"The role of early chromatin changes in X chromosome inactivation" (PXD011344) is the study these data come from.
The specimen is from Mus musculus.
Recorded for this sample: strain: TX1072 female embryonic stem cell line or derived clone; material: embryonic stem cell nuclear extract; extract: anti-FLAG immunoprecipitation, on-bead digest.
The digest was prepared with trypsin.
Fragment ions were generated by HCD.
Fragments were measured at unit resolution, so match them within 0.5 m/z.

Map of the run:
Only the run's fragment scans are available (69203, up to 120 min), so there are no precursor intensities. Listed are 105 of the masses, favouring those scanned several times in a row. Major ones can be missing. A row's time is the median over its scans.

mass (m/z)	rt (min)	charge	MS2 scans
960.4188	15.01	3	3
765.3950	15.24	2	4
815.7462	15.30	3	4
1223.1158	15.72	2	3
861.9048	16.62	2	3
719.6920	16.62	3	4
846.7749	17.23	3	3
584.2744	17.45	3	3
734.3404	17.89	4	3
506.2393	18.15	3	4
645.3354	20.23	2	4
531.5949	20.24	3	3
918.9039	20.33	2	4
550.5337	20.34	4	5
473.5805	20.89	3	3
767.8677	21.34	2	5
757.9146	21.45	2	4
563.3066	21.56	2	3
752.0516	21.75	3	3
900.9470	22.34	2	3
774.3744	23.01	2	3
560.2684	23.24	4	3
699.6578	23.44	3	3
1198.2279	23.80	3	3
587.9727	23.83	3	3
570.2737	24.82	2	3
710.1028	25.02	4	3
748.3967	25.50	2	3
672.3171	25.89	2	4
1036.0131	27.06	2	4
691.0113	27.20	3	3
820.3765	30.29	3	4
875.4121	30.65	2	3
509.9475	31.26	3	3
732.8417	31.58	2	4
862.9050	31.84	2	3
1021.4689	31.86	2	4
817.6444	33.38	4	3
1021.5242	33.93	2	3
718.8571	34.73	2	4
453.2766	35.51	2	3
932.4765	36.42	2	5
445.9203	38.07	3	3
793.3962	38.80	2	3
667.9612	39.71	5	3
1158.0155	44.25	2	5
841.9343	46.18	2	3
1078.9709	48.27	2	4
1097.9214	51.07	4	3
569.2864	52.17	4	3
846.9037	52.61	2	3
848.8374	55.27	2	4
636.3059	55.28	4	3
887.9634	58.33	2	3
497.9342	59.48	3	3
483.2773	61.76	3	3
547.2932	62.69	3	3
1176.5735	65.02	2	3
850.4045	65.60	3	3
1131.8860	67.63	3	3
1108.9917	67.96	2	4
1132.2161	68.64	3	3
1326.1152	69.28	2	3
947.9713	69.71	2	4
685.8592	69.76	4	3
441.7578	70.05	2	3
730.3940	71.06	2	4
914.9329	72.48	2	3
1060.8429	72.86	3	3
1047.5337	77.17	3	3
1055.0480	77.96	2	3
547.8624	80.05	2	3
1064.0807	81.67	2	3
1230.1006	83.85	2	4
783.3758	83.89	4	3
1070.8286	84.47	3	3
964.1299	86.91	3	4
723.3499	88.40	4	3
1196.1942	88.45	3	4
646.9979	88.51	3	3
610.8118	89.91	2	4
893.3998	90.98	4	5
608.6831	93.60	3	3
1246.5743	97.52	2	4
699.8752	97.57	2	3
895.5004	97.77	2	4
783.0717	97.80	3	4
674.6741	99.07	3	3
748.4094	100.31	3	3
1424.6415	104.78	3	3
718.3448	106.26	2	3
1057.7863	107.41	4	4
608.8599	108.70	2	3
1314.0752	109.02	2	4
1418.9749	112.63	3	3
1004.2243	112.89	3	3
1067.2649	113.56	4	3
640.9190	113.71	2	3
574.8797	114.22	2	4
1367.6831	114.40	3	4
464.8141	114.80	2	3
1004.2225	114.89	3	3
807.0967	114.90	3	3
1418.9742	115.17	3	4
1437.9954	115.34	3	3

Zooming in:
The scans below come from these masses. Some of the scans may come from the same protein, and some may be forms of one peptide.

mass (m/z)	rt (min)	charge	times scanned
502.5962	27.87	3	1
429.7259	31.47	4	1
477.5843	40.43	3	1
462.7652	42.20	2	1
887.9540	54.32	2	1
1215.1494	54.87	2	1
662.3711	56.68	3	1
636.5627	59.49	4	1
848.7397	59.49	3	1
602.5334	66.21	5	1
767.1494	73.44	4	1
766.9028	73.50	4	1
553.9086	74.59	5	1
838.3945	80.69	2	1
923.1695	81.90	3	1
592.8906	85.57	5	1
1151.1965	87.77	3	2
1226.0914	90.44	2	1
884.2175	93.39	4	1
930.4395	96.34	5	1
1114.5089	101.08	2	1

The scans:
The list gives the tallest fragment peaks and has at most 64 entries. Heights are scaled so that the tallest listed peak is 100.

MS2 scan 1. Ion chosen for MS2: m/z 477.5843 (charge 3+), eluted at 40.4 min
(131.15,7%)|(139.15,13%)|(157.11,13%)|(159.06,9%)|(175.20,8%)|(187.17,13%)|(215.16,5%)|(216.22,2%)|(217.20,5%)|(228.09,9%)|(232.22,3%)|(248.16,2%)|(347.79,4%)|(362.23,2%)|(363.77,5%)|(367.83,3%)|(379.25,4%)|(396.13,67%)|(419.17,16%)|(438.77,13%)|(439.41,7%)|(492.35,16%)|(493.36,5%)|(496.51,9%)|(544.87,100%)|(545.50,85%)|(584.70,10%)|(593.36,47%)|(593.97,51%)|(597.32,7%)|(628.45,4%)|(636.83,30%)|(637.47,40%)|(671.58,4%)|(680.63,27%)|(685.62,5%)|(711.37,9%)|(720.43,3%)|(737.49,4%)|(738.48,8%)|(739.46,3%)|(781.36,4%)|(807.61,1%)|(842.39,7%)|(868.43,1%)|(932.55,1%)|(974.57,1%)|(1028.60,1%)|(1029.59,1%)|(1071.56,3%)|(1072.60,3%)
Shortlist:
1) ASSPPDRIDIFGR (99%)
Source protein: Arginine and glutamate-rich protein 1 (Arglu1, Q3UL36)
Ions assigned: 175.20 (y1+) | 232.22 (y2+) | 379.25 (y3+) | 492.35 (y4+) | 720.43 (y6+) | 438.77 (y7++) | 496.51 (y8++) | 544.87 (y9++) | 363.77 (y9+++) | 593.36 (y10++) | 396.13 (y10+++) | 636.83 (y11++) | 680.63 (y12++) | 159.06 (b2+) | 711.37 (b7+) | 157.11 (y1-H2O+) | 215.16 (y2-NH3+) | 1071.56 (y9-NH3+) | 419.17 (y11-H2O+++) | 671.58 (y12-H2O++) | 228.09 (b3-H2O+) | 131.15 (a2+) | 584.70 (y10-H2O++ or y10-NH3++) | 493.36 (y4+ iso1)

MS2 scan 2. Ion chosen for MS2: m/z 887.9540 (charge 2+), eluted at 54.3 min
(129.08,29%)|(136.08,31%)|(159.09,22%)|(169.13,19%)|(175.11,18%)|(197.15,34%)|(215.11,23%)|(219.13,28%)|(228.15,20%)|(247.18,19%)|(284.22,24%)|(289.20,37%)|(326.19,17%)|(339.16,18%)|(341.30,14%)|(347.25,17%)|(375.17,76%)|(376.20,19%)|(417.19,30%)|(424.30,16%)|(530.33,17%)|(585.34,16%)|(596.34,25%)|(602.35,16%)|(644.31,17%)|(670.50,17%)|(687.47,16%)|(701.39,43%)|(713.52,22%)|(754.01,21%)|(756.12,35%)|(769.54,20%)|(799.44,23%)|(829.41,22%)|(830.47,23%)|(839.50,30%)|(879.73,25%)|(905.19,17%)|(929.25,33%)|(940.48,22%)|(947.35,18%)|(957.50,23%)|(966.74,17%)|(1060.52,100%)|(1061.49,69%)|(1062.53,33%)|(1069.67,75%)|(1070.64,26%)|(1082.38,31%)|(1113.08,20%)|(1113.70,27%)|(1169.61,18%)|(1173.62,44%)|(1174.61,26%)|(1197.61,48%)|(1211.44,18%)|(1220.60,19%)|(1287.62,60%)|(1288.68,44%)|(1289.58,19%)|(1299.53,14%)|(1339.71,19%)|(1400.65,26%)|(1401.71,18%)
Shortlist:
1) FVQLNICQQGNIQGGR (99%)
Source protein: Unconventional myosin-X (Myo10, F8VQB6)
Ions assigned: 175.11 (y1+) | 289.20 (y3+) | 417.19 (y4+) | 530.33 (y5+) | 701.39 (y7+) | 829.41 (y8+) | 957.50 (y9+) | 1060.52 (y10+) | 1173.62 (y11+) | 1287.62 (y12+) | 1400.65 (y13+) | 247.18 (b2+) | 375.17 (b3+) | 602.35 (b5+) | 215.11 (y2-NH3+) | 940.48 (y9-NH3+) | 585.34 (b5-NH3+) | 219.13 (a2+) | 347.25 (a3+) | 687.47 (a6+) | 644.31 (y6+ or y12++) | 376.20 (b3+ iso1) | 1061.49 (y10+ iso1) | 1174.61 (y11+ iso1) | 1288.68 (y12+ iso1) | 1401.71 (y13+ iso1)

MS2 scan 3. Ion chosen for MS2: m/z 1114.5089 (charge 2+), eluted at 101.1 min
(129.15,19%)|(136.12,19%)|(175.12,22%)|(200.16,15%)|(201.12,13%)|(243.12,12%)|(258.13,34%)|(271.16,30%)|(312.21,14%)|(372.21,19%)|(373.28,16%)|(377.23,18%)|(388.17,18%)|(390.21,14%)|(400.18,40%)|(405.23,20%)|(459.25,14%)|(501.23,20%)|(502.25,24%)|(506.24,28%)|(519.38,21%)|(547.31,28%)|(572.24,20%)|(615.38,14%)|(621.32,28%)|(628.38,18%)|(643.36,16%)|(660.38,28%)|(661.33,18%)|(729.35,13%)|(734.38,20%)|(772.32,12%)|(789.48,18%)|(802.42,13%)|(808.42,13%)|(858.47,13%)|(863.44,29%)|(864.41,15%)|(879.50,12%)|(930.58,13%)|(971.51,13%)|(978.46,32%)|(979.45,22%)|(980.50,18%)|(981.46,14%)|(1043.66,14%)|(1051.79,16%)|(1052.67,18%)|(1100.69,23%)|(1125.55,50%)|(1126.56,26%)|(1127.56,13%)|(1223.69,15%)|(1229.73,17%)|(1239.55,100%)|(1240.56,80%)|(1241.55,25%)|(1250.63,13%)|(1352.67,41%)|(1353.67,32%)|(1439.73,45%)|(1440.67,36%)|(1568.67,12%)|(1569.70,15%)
Shortlist:
1) AAQEFLESLNFDEIDECVR (99%)
Source protein: Unconventional myosin-X (Myo10, F8VQB6)
Ions assigned: 175.12 (y1+) | 377.23 (y3+) | 506.24 (y4+) | 621.32 (y5+) | 734.38 (y6+) | 863.44 (y7+) | 978.46 (y8+) | 1125.55 (y9+) | 1239.55 (y10+) | 1352.67 (y11+) | 1439.73 (y12+) | 1568.67 (y13+) | 1043.66 (y17++) | 271.16 (b3+) | 400.18 (b4+) | 547.31 (b5+) | 660.38 (b6+) | 789.48 (b7+) | 1250.63 (b11+) | 643.36 (b6-NH3+) | 772.32 (b7-NH3+) | 858.47 (b8-H2O+) | 971.51 (b9-H2O+) | 243.12 (a3+) | 372.21 (a4+) | 519.38 (a5+) | 864.41 (y7+ iso1) | 979.45 (y8+ iso1) | 1126.56 (y9+ iso1) | 1240.56 (y10+ iso1) | 1353.67 (y11+ iso1) | 1440.67 (y12+ iso1)

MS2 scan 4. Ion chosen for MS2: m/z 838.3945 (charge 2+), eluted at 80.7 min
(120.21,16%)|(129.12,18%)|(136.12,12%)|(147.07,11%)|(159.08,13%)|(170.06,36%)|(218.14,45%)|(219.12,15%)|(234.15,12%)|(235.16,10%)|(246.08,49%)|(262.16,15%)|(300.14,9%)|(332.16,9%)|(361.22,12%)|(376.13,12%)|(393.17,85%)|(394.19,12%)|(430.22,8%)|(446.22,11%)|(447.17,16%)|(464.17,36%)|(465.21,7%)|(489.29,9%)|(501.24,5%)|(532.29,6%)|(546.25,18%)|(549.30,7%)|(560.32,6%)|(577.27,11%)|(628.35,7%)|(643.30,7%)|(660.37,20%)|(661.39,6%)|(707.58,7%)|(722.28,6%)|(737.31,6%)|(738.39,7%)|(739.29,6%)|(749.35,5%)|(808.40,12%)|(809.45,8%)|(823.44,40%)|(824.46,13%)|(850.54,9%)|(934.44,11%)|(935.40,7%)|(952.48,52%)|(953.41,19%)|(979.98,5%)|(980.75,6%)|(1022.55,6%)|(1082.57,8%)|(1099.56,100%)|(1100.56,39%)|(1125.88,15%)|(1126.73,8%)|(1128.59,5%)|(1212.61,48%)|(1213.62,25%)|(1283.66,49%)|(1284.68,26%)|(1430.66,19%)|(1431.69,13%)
Shortlist:
1) NMFALFEYNGQVDK (99%)
Source protein: Unconventional myosin-X (Myo10, F8VQB6)
Ions assigned: 147.07 (y1+) | 262.16 (y2+) | 361.22 (y3+) | 489.29 (y4+) | 546.25 (y5+) | 660.37 (y6+) | 823.44 (y7+) | 952.48 (y8+) | 1099.56 (y9+) | 1212.61 (y10+) | 1283.66 (y11+) | 1430.66 (y12+) | 246.08 (b2+) | 393.17 (b3+) | 464.17 (b4+) | 577.27 (b5+) | 129.12 (y1-H2O+) | 643.30 (y6-NH3+) | 934.44 (y8-H2O+) | 1082.57 (y9-NH3+) | 376.13 (b3-NH3+) | 446.22 (b4-H2O+) | 447.17 (b4-NH3+) | 560.32 (b5-NH3+) | 218.14 (a2+) | 549.30 (a5+) | 120.21 (Imm-F) | 136.12 (Imm-Y) | 394.19 (b3+ iso1) | 465.21 (b4+ iso1) | 661.39 (y6+ iso1) | 824.46 (y7+ iso1) | 953.41 (y8+ iso1) | 1100.56 (y9+ iso1) | 1213.62 (y10+ iso1) | 1284.68 (y11+ iso1) | 1431.69 (y12+ iso1)

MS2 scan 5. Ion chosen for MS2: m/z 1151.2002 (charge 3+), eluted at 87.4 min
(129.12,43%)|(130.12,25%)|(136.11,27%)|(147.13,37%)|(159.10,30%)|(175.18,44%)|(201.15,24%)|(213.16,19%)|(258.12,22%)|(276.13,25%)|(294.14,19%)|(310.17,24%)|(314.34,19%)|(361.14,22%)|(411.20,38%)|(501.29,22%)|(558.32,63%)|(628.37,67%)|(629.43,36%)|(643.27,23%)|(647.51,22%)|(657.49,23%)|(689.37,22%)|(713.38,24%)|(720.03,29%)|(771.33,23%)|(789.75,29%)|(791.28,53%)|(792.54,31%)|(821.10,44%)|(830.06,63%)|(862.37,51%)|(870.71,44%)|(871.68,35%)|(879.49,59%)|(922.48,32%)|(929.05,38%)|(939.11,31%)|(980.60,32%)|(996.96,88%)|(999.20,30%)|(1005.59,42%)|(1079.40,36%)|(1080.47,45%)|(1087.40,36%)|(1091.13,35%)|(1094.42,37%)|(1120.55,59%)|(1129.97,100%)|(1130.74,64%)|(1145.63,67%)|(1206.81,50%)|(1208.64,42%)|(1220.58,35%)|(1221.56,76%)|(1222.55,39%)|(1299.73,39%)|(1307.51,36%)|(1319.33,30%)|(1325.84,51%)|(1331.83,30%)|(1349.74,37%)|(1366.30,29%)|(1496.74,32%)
Shortlist:
1) ENGQHFPSTVNSCAEGVVVFQTDYGQVFTYK (90%)
Source protein: Unconventional myosin-X (Myo10, F8VQB6)
Ions assigned: 147.13 (y1+) | 310.17 (y2+) | 411.20 (y3+) | 558.32 (y4+) | 657.49 (y5+) | 1005.59 (y8+) | 1120.55 (y9+) | 1221.56 (y10+) | 1349.74 (y11+) | 1496.74 (y12+) | 713.38 (b6+) | 830.06 (b16++) | 879.49 (b17++) | 929.05 (b18++) | 129.12 (y1-H2O+) | 1080.47 (b10-NH3+) | 136.11 (Imm-Y) | 1222.55 (y10+ iso1)

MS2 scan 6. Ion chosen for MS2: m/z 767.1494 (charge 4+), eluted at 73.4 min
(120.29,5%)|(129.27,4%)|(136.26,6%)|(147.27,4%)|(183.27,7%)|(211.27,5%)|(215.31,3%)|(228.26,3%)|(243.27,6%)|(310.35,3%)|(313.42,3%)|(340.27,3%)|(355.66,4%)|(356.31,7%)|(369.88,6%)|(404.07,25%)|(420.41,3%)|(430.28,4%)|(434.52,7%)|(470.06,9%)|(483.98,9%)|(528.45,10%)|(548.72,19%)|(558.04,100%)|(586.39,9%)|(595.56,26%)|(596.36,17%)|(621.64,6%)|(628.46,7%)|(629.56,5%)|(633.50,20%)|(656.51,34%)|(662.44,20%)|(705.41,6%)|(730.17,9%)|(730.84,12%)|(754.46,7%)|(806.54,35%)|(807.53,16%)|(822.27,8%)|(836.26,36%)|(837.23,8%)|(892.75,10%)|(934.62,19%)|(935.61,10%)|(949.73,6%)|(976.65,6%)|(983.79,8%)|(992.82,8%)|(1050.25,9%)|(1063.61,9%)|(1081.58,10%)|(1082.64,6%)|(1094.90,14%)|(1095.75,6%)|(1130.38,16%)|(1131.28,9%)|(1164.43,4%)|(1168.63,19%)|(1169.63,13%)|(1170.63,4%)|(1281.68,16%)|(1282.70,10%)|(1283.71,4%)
Shortlist:
1) RGEGKPLEVFQ(+0.98)YEHILSFGAPLANTYK (70%)
2) none of these (30%)
Source protein: Unconventional myosin-X (Myo10, F8VQB6), if the peptide is right
Ions assigned: 147.27 (y1+) | 310.35 (y2+) | 806.54 (y7+) | 404.07 (y7++) | 934.62 (y9+) | 1081.58 (y10+) | 1168.63 (y11+) | 1281.68 (y12+) | 528.45 (b5+) | 313.42 (b6++) | 369.88 (b7++) | 434.52 (b8++) | 483.98 (b9++) | 836.26 (b14++) | 892.75 (b15++) | 633.50 (b16+++) | 662.44 (b17+++) | 1094.90 (b19++) | 730.84 (b19+++) | 1130.38 (b20++) | 1063.61 (y10-H2O+) | 822.27 (y15-H2O++) | 656.51 (b17-H2O+++) | 120.29 (Imm-F) | 136.26 (Imm-Y) | 807.53 (y7+ iso1) | 935.61 (y9+ iso1) | 1082.64 (y10+ iso1) | 1169.63 (y11+ iso1) | 1282.70 (y12+ iso1)

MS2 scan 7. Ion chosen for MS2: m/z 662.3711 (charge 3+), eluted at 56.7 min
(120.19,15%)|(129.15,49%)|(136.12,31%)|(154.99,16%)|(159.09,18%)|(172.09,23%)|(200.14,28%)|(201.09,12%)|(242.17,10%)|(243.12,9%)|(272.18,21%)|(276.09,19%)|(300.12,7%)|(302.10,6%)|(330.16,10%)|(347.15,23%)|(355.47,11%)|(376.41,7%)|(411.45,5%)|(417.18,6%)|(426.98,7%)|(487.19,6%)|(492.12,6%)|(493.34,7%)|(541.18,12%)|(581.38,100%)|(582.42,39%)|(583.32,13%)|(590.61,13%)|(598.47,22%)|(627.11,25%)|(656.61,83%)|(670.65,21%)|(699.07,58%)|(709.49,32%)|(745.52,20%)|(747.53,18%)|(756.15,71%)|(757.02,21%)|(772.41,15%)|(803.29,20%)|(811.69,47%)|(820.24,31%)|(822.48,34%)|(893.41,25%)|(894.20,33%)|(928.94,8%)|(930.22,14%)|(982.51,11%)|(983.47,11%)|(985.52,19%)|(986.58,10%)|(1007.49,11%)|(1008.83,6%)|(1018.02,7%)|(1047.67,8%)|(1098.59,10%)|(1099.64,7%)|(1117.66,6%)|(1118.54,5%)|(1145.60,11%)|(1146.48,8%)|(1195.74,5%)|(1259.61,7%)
Shortlist:
1) QAFQNGSGPLYLKPLVPR (99%)
Source protein: Microtubule-associated tumor suppressor 1 homolog (Mtus1, Q5HZI1)
Ions assigned: 272.18 (y2+) | 581.38 (y5+) | 709.49 (y6+) | 355.47 (y6++) | 822.48 (y7+) | 985.52 (y8+) | 493.34 (y8++) | 1098.59 (y9+) | 1195.74 (y10+) | 598.47 (y10++) | 627.11 (y11++) | 670.65 (y12++) | 699.07 (y13++) | 756.15 (y14++) | 820.24 (y15++) | 893.41 (y16++) | 928.94 (y17++) | 200.14 (b2+) | 347.15 (b3+) | 330.16 (b3-NH3+) | 772.41 (b8-H2O+) | 982.51 (b10-H2O+) | 983.47 (b10-NH3+) | 1259.61 (b12-NH3+) | 172.09 (a2+) | 656.61 (prec-H2O+++) | 120.19 (Imm-F) | 136.12 (Imm-Y) | 986.58 (y8+ iso1) | 1099.64 (y9+ iso1)

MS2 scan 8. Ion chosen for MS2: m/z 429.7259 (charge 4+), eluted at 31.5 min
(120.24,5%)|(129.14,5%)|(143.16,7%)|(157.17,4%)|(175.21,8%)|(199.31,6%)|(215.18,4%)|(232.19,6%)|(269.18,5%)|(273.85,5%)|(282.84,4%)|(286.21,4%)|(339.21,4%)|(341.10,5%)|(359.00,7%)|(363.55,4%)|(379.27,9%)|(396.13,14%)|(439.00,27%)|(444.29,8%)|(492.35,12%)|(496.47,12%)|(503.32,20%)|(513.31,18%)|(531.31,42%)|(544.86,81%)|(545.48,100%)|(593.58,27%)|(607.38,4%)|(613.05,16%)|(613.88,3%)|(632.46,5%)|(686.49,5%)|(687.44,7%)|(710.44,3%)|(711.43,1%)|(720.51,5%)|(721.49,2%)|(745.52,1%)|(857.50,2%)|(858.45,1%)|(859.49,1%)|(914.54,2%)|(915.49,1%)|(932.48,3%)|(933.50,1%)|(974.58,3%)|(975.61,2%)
Relative to scan 1, the neutral mass is about 285.14 Da heavier. Recurring here: that scan's y3+, y4+, y6+, y7++, y8++, y9++, y10++ and y10+++. Shifted by that mass: scan 1's b2+ to 444.29 (b4+ here).
Shortlist:
1) ERASSPPDRIDIFGR (99%)
Source protein: Arginine and glutamate-rich protein 1 (Arglu1, Q3UL36)
Ions assigned: 175.21 (y1+) | 232.19 (y2+) | 379.27 (y3+) | 492.35 (y4+) | 607.38 (y5+) | 720.51 (y6+) | 439.00 (y7++) | 496.47 (y8++) | 544.86 (y9++) | 593.58 (y10++) | 396.13 (y10+++) | 286.21 (b2+) | 444.29 (b4+) | 531.31 (b5+) | 613.05 (b11++) | 157.17 (y1-H2O+) | 215.18 (y2-NH3+) | 974.58 (y8-NH3+) | 269.18 (b2-NH3+) | 339.21 (b3-H2O+) | 513.31 (b5-H2O+) | 503.32 (a5+) | 120.24 (Imm-F) | 721.49 (y6+ iso1) | 975.61 (y8-NH3+ iso1)

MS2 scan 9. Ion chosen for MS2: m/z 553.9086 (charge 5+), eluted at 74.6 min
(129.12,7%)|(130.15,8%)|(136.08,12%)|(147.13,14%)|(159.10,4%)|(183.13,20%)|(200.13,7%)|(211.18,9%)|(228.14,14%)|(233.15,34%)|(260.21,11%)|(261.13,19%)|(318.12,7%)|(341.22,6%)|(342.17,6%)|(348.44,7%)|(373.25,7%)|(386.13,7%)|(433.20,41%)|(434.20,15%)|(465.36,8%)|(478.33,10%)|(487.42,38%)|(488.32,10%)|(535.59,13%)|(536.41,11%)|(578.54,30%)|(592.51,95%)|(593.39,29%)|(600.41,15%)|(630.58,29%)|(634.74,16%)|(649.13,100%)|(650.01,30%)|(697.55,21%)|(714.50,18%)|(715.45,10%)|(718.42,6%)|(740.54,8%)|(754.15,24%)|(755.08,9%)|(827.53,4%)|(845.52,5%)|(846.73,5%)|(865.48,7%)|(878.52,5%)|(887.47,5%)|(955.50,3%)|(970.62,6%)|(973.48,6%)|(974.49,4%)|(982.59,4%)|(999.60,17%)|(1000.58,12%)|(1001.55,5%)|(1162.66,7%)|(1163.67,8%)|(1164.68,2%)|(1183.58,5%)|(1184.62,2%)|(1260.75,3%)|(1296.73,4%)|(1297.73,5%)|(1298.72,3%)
Shortlist:
1) YTHHPLHSPLLPLPYGDINLNLLK (99%)
Source protein: Unconventional myosin-X (Myo10, F8VQB6)
Ions assigned: 147.13 (y1+) | 260.21 (y2+) | 373.25 (y3+) | 487.42 (y4+) | 600.41 (y5+) | 714.50 (y6+) | 827.53 (y7+) | 999.60 (y9+) | 1162.66 (y10+) | 630.58 (y11++) | 973.48 (b8+) | 1183.58 (b10+) | 592.51 (b10++) | 1296.73 (b11+) | 649.13 (b11++) | 697.55 (b12++) | 754.15 (b13++) | 129.12 (y1-H2O+) | 130.15 (y1-NH3+) | 982.59 (y9-NH3+) | 955.50 (b8-H2O+) | 535.59 (b14+++ or b9++) | 136.08 (Imm-Y) | 488.32 (y4+ iso1) | 715.45 (y6+ iso1) | 974.49 (b8+ iso1) | 1000.58 (y9+ iso1) | 1184.62 (b10+ iso1)

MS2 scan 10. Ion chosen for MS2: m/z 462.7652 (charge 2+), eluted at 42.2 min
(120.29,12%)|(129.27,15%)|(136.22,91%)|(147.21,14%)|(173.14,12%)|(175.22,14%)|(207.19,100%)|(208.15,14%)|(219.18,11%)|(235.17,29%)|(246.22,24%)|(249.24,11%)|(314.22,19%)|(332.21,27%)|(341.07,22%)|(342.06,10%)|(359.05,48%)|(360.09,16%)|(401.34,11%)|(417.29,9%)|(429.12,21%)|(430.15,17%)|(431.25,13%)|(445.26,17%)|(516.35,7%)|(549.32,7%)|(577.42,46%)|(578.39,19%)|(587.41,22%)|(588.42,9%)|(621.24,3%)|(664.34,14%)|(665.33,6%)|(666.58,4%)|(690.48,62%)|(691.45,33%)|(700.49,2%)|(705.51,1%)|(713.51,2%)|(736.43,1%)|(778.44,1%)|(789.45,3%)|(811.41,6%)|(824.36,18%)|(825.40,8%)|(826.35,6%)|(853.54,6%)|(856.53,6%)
Shortlist:
1) AYISMIVK (99%)
Source protein: Unconventional myosin-X (Myo10, F8VQB6)
Ions assigned: 147.21 (y1+) | 246.22 (y2+) | 577.42 (y5+) | 690.48 (y6+) | 853.54 (y7+) | 235.17 (b2+) | 778.44 (b7+) | 417.29 (b4-H2O+) | 549.32 (b5-NH3+) | 207.19 (a2+) | 136.22 (Imm-Y) | 578.39 (y5+ iso1) | 691.45 (y6+ iso1)

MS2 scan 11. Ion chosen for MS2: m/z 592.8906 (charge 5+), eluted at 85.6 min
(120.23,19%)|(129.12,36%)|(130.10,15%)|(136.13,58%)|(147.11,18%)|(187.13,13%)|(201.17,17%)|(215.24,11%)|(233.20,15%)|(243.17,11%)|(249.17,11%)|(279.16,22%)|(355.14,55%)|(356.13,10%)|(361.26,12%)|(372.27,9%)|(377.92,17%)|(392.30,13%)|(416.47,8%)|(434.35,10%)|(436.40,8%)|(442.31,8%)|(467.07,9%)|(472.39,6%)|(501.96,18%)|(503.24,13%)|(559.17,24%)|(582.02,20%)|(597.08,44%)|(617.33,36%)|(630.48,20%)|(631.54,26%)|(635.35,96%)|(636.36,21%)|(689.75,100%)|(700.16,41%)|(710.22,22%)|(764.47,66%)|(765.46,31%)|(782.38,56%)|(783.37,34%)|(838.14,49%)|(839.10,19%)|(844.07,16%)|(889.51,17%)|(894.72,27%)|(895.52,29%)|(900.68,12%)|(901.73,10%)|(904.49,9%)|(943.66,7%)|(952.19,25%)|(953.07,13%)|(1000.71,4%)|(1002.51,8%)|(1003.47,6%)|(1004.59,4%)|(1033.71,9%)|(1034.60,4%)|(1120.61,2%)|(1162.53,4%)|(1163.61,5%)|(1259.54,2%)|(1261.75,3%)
Shortlist:
1) ESRFDFIYDLFEHVSSRNNQDTLK (99%)
Source protein: Unconventional myosin-X (Myo10, F8VQB6)
Ions assigned: 147.11 (y1+) | 361.26 (y3+) | 1162.53 (y10+) | 582.02 (y10++) | 1261.75 (y11+) | 631.54 (y11++) | 700.16 (y12++) | 467.07 (y12+++) | 764.47 (y13++) | 838.14 (y14++) | 559.17 (y14+++) | 894.72 (y15++) | 597.08 (y15+++) | 952.19 (y16++) | 1033.71 (y17++) | 689.75 (y17+++) | 1163.61 (y19++) | 187.13 (b3++) | 635.35 (b5+) | 782.38 (b6+) | 895.52 (b7+) | 129.12 (y1-H2O+) | 243.17 (y2-NH3+) | 355.14 (b3-H2O+) | 503.24 (b4-NH3+) | 617.33 (b5-H2O+) | 120.23 (Imm-F) | 136.13 (Imm-Y) | 356.13 (b3-H2O+ iso1) | 636.36 (b5+ iso1) | 783.37 (b6+ iso1)

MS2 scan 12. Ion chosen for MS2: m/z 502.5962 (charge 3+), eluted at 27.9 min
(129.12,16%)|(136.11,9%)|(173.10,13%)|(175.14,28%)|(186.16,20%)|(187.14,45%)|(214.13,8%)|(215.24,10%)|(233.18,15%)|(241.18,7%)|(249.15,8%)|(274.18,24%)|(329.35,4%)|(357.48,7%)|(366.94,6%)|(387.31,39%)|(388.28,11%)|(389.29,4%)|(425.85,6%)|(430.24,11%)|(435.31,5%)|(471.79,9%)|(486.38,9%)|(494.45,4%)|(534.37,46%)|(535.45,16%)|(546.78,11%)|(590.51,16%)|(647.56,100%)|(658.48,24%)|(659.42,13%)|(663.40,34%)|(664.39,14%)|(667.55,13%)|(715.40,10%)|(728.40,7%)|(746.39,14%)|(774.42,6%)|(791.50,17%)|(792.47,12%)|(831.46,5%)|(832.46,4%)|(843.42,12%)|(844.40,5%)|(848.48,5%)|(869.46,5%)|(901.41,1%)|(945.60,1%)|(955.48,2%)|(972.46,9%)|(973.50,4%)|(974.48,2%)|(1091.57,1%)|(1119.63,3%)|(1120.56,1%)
Shortlist:
1) GDTRVEGQEFIVR (99%)
Source protein: Unconventional myosin-X (Myo10, F8VQB6)
Ions assigned: 175.14 (y1+) | 387.31 (y3+) | 534.37 (y4+) | 663.40 (y5+) | 791.50 (y6+) | 848.48 (y7+) | 667.55 (y11++) | 173.10 (b2+) | 430.24 (b4+) | 715.40 (b7+) | 843.42 (b8+) | 972.46 (b9+) | 1119.63 (b10+) | 774.42 (y6-NH3+) | 831.46 (y7-NH3+) | 955.48 (b9-NH3+) | 274.18 (y2+ or b3+) | 658.48 (b6+ or y11-H2O++) | 388.28 (y3+ iso1) | 535.45 (y4+ iso1) | 664.39 (y5+ iso1) | 844.40 (b8+ iso1) | 973.50 (b9+ iso1) | 1120.56 (b10+ iso1)

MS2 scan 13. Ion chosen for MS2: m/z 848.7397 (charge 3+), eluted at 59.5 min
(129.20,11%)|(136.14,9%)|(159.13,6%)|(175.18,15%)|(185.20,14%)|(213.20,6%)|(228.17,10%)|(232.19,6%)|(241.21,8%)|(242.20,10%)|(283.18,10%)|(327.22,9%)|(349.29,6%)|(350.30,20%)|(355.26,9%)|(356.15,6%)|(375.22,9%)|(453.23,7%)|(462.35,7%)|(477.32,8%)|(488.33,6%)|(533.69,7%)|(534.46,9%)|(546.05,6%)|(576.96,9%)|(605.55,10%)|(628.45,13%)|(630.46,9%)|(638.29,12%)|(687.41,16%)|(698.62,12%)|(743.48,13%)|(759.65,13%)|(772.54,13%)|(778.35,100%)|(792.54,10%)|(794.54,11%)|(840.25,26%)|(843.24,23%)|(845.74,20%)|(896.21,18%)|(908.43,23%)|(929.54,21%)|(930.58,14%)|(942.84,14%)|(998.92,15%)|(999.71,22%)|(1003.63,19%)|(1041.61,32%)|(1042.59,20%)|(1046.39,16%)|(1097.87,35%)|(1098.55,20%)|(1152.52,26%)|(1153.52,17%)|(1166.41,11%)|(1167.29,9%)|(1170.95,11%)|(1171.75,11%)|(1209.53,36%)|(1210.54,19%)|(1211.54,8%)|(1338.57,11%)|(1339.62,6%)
Shortlist:
1) VLHCN(+0.98)ADTPEEMHHWITLLQR (40%)
2) none of these (60%)
Source protein: Unconventional myosin-X (Myo10, F8VQB6), if the peptide is right
Ions assigned: 175.18 (y1+) | 630.46 (y5+) | 743.48 (y6+) | 929.54 (y7+) | 845.74 (y13++) | 896.21 (y14++) | 1046.39 (y17++) | 1097.87 (y18++) | 1166.41 (y19++) | 778.35 (y19+++) | 213.20 (b2+) | 350.30 (b3+) | 453.23 (b4+) | 999.71 (b17-H2O++) | 185.20 (a2+) | 159.13 (Imm-W) | 930.58 (y7+ iso1)

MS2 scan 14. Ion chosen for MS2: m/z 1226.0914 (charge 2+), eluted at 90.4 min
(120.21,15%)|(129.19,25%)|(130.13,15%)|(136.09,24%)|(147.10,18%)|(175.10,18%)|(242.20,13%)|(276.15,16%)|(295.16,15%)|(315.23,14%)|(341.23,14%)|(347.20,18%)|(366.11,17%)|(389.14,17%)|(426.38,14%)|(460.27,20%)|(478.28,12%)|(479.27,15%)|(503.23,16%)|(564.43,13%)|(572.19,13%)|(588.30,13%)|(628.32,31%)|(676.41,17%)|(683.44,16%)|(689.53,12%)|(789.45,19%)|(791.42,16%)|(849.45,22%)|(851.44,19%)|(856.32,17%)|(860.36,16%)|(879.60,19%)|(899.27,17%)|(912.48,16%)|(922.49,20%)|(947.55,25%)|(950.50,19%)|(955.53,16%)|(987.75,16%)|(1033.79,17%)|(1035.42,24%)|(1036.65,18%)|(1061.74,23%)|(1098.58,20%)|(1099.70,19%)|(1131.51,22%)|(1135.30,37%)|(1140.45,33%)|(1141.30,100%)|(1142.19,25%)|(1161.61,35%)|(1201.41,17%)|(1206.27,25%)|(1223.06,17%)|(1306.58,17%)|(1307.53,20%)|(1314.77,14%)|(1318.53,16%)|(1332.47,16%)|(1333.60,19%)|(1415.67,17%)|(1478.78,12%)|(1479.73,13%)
Shortlist:
1) YMALIKEWPGYGSTLFDVECK with an M+1 precursor (99%)
Source protein: Unconventional myosin-X (Myo10, F8VQB6)
Ions assigned: 147.10 (y1+) | 478.28 (y4+) | 1098.58 (y10+) | 1318.53 (y12+) | 1415.67 (y13+) | 295.16 (b2+) | 366.11 (b3+) | 479.27 (b4+) | 849.45 (b7+) | 1035.42 (b8+) | 129.19 (y1-H2O+) | 460.27 (y4-H2O+) | 1135.30 (y20-H2O++) | 1478.78 (b13-H2O+) | 1479.73 (b13-NH3+) | 564.43 (a5+) | 1161.61 (a10+) | 120.21 (Imm-F)

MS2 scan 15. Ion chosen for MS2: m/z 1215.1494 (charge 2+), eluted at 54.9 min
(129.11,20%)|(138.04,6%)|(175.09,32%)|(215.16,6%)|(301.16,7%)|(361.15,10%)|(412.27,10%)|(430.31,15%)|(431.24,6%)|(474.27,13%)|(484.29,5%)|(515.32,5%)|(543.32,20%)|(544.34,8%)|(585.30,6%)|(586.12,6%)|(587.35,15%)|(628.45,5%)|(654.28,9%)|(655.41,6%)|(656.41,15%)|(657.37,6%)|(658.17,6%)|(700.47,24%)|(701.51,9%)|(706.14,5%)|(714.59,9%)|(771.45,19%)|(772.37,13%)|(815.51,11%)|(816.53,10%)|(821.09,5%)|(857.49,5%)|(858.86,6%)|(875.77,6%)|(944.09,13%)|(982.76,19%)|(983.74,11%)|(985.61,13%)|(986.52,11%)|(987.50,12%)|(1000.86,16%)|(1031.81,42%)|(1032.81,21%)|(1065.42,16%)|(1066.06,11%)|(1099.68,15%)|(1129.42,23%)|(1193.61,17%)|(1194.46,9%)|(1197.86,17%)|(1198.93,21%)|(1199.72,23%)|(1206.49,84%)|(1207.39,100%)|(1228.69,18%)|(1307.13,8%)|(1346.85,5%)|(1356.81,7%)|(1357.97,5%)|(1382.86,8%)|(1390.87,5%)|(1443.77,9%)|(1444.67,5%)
Shortlist:
1) TAKEIIDNTSKENGIDIILADR (99%)
Source protein: Unconventional myosin-X (Myo10, F8VQB6)
Ions assigned: 175.09 (y1+) | 361.15 (y3+) | 474.27 (y4+) | 587.35 (y5+) | 700.47 (y6+) | 815.51 (y7+) | 985.61 (y9+) | 1099.68 (y10+) | 1228.69 (y11+) | 1356.81 (y12+) | 1443.77 (y13+) | 944.09 (y17++) | 1000.86 (y18++) | 1065.42 (y19++) | 1129.42 (y20++) | 301.16 (b3+) | 430.31 (b4+) | 543.32 (b5+) | 656.41 (b6+) | 771.45 (b7+) | 986.52 (b9+) | 821.09 (y15-H2O++) | 412.27 (b4-H2O+) | 515.32 (a5+) | 628.45 (a6+) | 857.49 (a8+) | 1206.49 (prec-H2O++) | 544.34 (b5+ iso1) | 657.37 (b6+ iso1) | 701.51 (y6+ iso1) | 1357.97 (y12+ iso1)

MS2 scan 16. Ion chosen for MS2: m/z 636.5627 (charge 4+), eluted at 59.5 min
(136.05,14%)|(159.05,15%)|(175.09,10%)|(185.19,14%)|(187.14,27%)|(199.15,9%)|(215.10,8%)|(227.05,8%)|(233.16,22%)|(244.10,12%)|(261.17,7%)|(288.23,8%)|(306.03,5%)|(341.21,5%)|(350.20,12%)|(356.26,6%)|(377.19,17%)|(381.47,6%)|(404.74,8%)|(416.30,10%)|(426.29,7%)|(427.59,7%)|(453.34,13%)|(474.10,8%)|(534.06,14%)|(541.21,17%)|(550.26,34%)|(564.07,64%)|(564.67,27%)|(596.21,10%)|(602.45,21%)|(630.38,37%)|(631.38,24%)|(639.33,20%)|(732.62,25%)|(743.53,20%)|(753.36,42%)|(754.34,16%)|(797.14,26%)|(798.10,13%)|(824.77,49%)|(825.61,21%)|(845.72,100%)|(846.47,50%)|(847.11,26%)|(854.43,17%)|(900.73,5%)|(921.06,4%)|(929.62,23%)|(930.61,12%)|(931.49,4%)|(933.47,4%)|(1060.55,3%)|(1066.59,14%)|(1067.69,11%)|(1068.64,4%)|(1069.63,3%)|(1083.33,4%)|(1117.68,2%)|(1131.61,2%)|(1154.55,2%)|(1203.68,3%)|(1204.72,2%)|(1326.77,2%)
Shortlist:
1) VLHCNADTPEEMHHWITLLQR (99%)
Source protein: Unconventional myosin-X (Myo10, F8VQB6)
Ions assigned: 175.09 (y1+) | 416.30 (y3+) | 630.38 (y5+) | 743.53 (y6+) | 929.62 (y7+) | 1066.59 (y8+) | 534.06 (y8++) | 1203.68 (y9+) | 602.45 (y9++) | 732.62 (y11++) | 797.14 (y12++) | 845.72 (y13++) | 564.07 (y13+++) | 350.20 (b3+) | 453.34 (b4+) | 227.05 (b4++) | 753.36 (b7+) | 377.19 (b7++) | 854.43 (b8+) | 427.59 (b8++) | 541.21 (b10++) | 550.26 (b5-NH3+) | 933.47 (b9-H2O+) | 596.21 (b11-H2O++) | 185.19 (a2+) | 159.05 (Imm-W) | 754.34 (b7+ iso1) | 930.61 (y7+ iso1) | 1067.69 (y8+ iso1) | 1204.72 (y9+ iso1)

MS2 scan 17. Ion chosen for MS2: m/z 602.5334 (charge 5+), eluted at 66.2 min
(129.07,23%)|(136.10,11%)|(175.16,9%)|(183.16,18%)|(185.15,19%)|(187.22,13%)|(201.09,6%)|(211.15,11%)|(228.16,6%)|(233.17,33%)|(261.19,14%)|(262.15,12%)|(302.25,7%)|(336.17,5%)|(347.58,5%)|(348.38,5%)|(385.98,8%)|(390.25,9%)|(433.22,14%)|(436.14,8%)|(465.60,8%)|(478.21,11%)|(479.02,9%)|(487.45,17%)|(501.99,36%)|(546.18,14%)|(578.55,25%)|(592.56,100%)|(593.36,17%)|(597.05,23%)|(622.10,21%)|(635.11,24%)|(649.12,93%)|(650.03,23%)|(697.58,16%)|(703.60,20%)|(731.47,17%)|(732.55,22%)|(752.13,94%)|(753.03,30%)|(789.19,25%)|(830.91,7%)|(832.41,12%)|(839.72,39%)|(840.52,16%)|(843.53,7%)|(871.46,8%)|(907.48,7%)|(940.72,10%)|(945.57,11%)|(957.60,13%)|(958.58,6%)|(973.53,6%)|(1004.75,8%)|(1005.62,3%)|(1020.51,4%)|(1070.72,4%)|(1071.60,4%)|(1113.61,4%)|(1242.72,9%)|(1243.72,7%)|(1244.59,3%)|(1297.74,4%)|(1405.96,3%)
Against scan 9, the neutral mass is about 243.12 Da heavier. Recurring here: scan 9's b8+, b10++, b11++ and b12++. Shifted by that mass: that scan's y1+ to 390.25 (y3+ here), y5+ to 843.53 (y7+ here), y6+ to 957.60 (y8+ here), y7+ to 1070.72 (y9+ here), y9+ to 1242.72 (y11+ here).
Shortlist:
1) YTHHPLHSPLLPLPYGDINLNLLKDK (99%)
Source protein: Unconventional myosin-X (Myo10, F8VQB6)
Ions assigned: 390.25 (y3+) | 843.53 (y7+) | 957.60 (y8+) | 1070.72 (y9+) | 1242.72 (y11+) | 622.10 (y11++) | 1405.96 (y12+) | 703.60 (y12++) | 752.13 (y13++) | 501.99 (y13+++) | 973.53 (b8+) | 487.45 (b8++) | 592.56 (b10++) | 649.12 (b11++) | 697.58 (b12++) | 129.07 (y1-H2O+) | 731.47 (b6-H2O+) | 945.57 (a8+) | 136.10 (Imm-Y) | 958.58 (y8+ iso1) | 1071.60 (y9+ iso1) | 1243.72 (y11+ iso1)

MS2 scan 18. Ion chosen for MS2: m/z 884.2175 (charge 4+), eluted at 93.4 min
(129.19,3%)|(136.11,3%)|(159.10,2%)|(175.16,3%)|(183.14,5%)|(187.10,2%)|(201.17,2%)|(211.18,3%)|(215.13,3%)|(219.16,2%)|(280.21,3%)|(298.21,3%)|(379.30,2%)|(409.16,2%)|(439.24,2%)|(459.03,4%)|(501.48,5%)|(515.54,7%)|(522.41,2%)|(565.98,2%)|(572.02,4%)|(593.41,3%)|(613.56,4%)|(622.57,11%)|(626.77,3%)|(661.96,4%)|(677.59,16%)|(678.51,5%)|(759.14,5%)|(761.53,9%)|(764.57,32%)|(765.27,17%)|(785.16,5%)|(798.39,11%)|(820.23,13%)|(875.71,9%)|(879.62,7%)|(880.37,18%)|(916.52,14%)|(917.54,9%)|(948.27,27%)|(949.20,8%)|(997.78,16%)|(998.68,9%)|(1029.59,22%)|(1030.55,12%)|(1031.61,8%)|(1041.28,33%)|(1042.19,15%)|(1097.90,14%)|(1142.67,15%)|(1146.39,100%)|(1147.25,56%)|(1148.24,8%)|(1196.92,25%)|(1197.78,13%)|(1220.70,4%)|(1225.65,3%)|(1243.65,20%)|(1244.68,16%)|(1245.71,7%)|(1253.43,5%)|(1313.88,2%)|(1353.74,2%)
Shortlist:
1) SMILRGEEILTPLSVQQAVDSRDSLAMALYAR (99%)
Source protein: Unconventional myosin-X (Myo10, F8VQB6)
Ions assigned: 175.16 (y1+) | 522.41 (y4+) | 593.41 (y5+) | 1353.74 (y12+) | 677.59 (y12++) | 948.27 (y17++) | 997.78 (y18++) | 1041.28 (y19++) | 1097.90 (y20++) | 1146.39 (y21++) | 764.57 (y21+++) | 1196.92 (y22++) | 798.39 (y22+++) | 1253.43 (y23++) | 219.16 (b2+) | 916.52 (b8+) | 459.03 (b8++) | 1029.59 (b9+) | 515.54 (b9++) | 1142.67 (b10+) | 572.02 (b10++) | 1243.65 (b11+) | 622.57 (b11++) | 1225.65 (b11-H2O+) | 875.71 (b16-H2O++ or y16-NH3++) | 136.11 (Imm-Y) | 917.54 (b8+ iso1) | 1030.55 (b9+ iso1) | 1244.68 (b11+ iso1)

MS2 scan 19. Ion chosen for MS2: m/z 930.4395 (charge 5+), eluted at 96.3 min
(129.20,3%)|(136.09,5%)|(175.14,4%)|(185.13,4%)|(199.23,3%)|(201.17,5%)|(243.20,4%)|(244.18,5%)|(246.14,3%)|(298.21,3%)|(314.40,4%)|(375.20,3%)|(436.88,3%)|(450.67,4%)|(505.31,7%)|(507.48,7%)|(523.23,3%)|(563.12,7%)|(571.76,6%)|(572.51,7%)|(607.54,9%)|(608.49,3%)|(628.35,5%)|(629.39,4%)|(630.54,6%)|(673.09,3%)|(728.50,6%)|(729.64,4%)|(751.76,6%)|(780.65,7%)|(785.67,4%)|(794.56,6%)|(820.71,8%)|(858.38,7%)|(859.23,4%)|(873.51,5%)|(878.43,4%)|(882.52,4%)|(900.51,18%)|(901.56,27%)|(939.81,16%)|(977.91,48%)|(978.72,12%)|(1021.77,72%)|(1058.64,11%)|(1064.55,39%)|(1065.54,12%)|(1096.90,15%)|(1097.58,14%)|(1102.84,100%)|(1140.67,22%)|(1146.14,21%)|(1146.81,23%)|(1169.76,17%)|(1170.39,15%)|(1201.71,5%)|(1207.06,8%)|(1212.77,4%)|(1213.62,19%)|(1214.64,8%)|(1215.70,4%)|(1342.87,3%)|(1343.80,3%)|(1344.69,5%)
Shortlist:
1) ELRETVGDLEAMNEMNDELQENARETELELREQLDMAGAR (98%)
Source protein: Dynactin subunit 1 (Dctn1, O08788)
Ions assigned: 175.14 (y1+) | 246.14 (y2+) | 505.31 (y5+) | 1146.81 (y10+) | 630.54 (y11++) | 901.56 (y23+++) | 939.81 (y24+++) | 977.91 (y25+++) | 1064.55 (y27+++) | 1146.14 (y29+++) | 1169.76 (y30+++) | 243.20 (b2+) | 728.50 (b6+) | 900.51 (b8+) | 507.48 (b9++) | 1213.62 (b11+) | 607.54 (b11++) | 1344.69 (b12+) | 794.56 (b14++) | 882.52 (b8-H2O+) | 1214.64 (b11+ iso1)

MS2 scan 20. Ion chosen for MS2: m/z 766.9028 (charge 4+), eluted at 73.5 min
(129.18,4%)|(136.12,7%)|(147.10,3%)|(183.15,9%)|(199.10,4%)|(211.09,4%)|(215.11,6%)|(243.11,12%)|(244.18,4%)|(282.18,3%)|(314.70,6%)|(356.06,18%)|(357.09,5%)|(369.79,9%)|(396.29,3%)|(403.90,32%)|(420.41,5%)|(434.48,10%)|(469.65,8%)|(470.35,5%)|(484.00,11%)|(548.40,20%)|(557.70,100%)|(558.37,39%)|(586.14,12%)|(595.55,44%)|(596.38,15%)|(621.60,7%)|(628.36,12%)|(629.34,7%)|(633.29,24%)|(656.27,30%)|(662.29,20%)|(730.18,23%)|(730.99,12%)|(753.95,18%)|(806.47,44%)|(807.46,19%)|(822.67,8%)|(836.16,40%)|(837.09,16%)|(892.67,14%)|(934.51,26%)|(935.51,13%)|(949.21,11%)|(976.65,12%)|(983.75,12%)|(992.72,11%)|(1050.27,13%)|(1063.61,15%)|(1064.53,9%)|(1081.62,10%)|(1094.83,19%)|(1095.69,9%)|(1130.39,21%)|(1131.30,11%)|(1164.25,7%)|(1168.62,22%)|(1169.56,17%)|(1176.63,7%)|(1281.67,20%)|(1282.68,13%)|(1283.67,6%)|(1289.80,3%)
Shortlist:
1) RGEGKPLEVFQYEHILSFGAPLANTYK (99%)
Source protein: Unconventional myosin-X (Myo10, F8VQB6)
Ions assigned: 147.10 (y1+) | 806.47 (y7+) | 403.90 (y7++) | 934.51 (y9+) | 1081.62 (y10+) | 1168.62 (y11+) | 1281.67 (y12+) | 976.65 (y17++) | 1050.27 (y18++) | 1164.25 (y20++) | 369.79 (b7++) | 434.48 (b8++) | 484.00 (b9++) | 621.60 (b11++) | 836.16 (b14++) | 892.67 (b15++) | 595.55 (b15+++) | 949.21 (b16++) | 633.29 (b16+++) | 992.72 (b17++) | 662.29 (b17+++) | 1094.83 (b19++) | 730.18 (b19+++) | 1130.39 (b20++) | 753.95 (b20+++) | 1063.61 (y10-H2O+) | 983.75 (b17-H2O++) | 557.70 (b14+++ or b10++) | 136.12 (Imm-Y) | 807.46 (y7+ iso1) | 935.51 (y9+ iso1) | 1169.56 (y11+ iso1) | 1282.68 (y12+ iso1)

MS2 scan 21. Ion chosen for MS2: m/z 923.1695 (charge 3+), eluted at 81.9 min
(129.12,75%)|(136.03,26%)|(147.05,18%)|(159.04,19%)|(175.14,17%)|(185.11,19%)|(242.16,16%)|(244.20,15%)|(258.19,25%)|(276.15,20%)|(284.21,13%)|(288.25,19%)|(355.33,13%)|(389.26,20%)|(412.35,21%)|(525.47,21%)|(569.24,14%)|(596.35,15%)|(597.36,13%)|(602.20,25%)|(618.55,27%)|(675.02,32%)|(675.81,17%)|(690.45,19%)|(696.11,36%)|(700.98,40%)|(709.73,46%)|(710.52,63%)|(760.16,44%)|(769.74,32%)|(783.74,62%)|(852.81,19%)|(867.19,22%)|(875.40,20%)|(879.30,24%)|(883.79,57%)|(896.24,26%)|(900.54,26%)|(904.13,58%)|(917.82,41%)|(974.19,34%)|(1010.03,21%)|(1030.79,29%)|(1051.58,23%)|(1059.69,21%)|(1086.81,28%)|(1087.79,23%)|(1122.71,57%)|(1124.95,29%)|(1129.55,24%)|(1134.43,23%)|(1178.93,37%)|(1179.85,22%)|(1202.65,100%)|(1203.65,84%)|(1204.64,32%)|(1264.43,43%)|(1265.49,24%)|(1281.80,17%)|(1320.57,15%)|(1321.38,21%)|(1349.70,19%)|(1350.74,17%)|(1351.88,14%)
Shortlist:
1) KLGLLALINEESHFPQATDSTLLEK (99%)
Source protein: Unconventional myosin-X (Myo10, F8VQB6)
Ions assigned: 147.05 (y1+) | 276.15 (y2+) | 389.26 (y3+) | 690.45 (y6+) | 1202.65 (y11+) | 1349.70 (y12+) | 1086.81 (y19++) | 1178.93 (y21++) | 1320.57 (y24++) | 242.16 (b2+) | 412.35 (b4+) | 525.47 (b5+) | 596.35 (b6+) | 355.33 (b7++) | 1281.80 (b12+) | 783.74 (b14++) | 896.24 (b16++) | 129.12 (y1-H2O+) | 258.19 (y2-H2O+) | 700.98 (b13-H2O++) | 709.73 (b13++ or b7+) | 1203.65 (y11+ iso1) | 1350.74 (y12+ iso1)

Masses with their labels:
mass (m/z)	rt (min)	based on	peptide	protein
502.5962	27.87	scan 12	GDTRVEGQEFIVR	Myo10
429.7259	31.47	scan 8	ERASSPPDRIDIFGR	Arglu1
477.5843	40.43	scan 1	ASSPPDRIDIFGR	Arglu1
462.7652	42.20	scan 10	AYISMIVK	Myo10
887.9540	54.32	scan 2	FVQLNICQQGNIQGGR	Myo10
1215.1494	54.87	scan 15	TAKEIIDNTSKENGIDIILADR	Myo10
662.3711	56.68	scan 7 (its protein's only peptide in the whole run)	QAFQNGSGPLYLKPLVPR	Mtus1 (rests on one peptide)
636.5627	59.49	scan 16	VLHCNADTPEEMHHWITLLQR	Myo10
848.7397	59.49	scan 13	VLHCN(+0.98)ADTPEEMHHWITLLQR (only a guess)	Myo10, if the peptide is right
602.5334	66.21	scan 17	YTHHPLHSPLLPLPYGDINLNLLKDK	Myo10
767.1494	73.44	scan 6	RGEGKPLEVFQ(+0.98)YEHILSFGAPLANTYK (uncertain)	Myo10, if the peptide is right
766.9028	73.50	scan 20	RGEGKPLEVFQYEHILSFGAPLANTYK	Myo10
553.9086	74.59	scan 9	YTHHPLHSPLLPLPYGDINLNLLK	Myo10
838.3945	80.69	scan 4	NMFALFEYNGQVDK	Myo10
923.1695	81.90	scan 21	KLGLLALINEESHFPQATDSTLLEK	Myo10
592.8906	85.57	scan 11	ESRFDFIYDLFEHVSSRNNQDTLK	Myo10
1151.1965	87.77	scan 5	ENGQHFPSTVNSCAEGVVVFQTDYGQVFTYK	Myo10
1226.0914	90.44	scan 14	YMALIKEWPGYGSTLFDVECK with an M+1 precursor	Myo10
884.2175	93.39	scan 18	SMILRGEEILTPLSVQQAVDSRDSLAMALYAR	Myo10
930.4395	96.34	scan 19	ELRETVGDLEAMNEMNDELQENARETELELREQLDMAGAR	Dctn1
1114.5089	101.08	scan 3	AAQEFLESLNFDEIDECVR	Myo10

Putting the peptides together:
- Scans 1 and 8: 2 peptides of Arginine and glutamate-rich protein 1 (Arglu1, Q3UL36). These scans cover residues 71-85 of its 271 residues.
- Scans 2, 3, 4, 5, 9, 10, 11, 12, 14, 15, 16, 17, 18, 20 and 21: 15 peptides of Unconventional myosin-X (Myo10, F8VQB6). These scans cover residues 15-45, 224-239, 377-408, 499-523, 578-601, 936-954, 1269-1290, 1365-1385, 1388-1400, 1539-1564, 1744-1757, 1947-1967, 1989-2015 and 2039-2046 of its 2062 residues. Scans 6 and 13 may belong here too.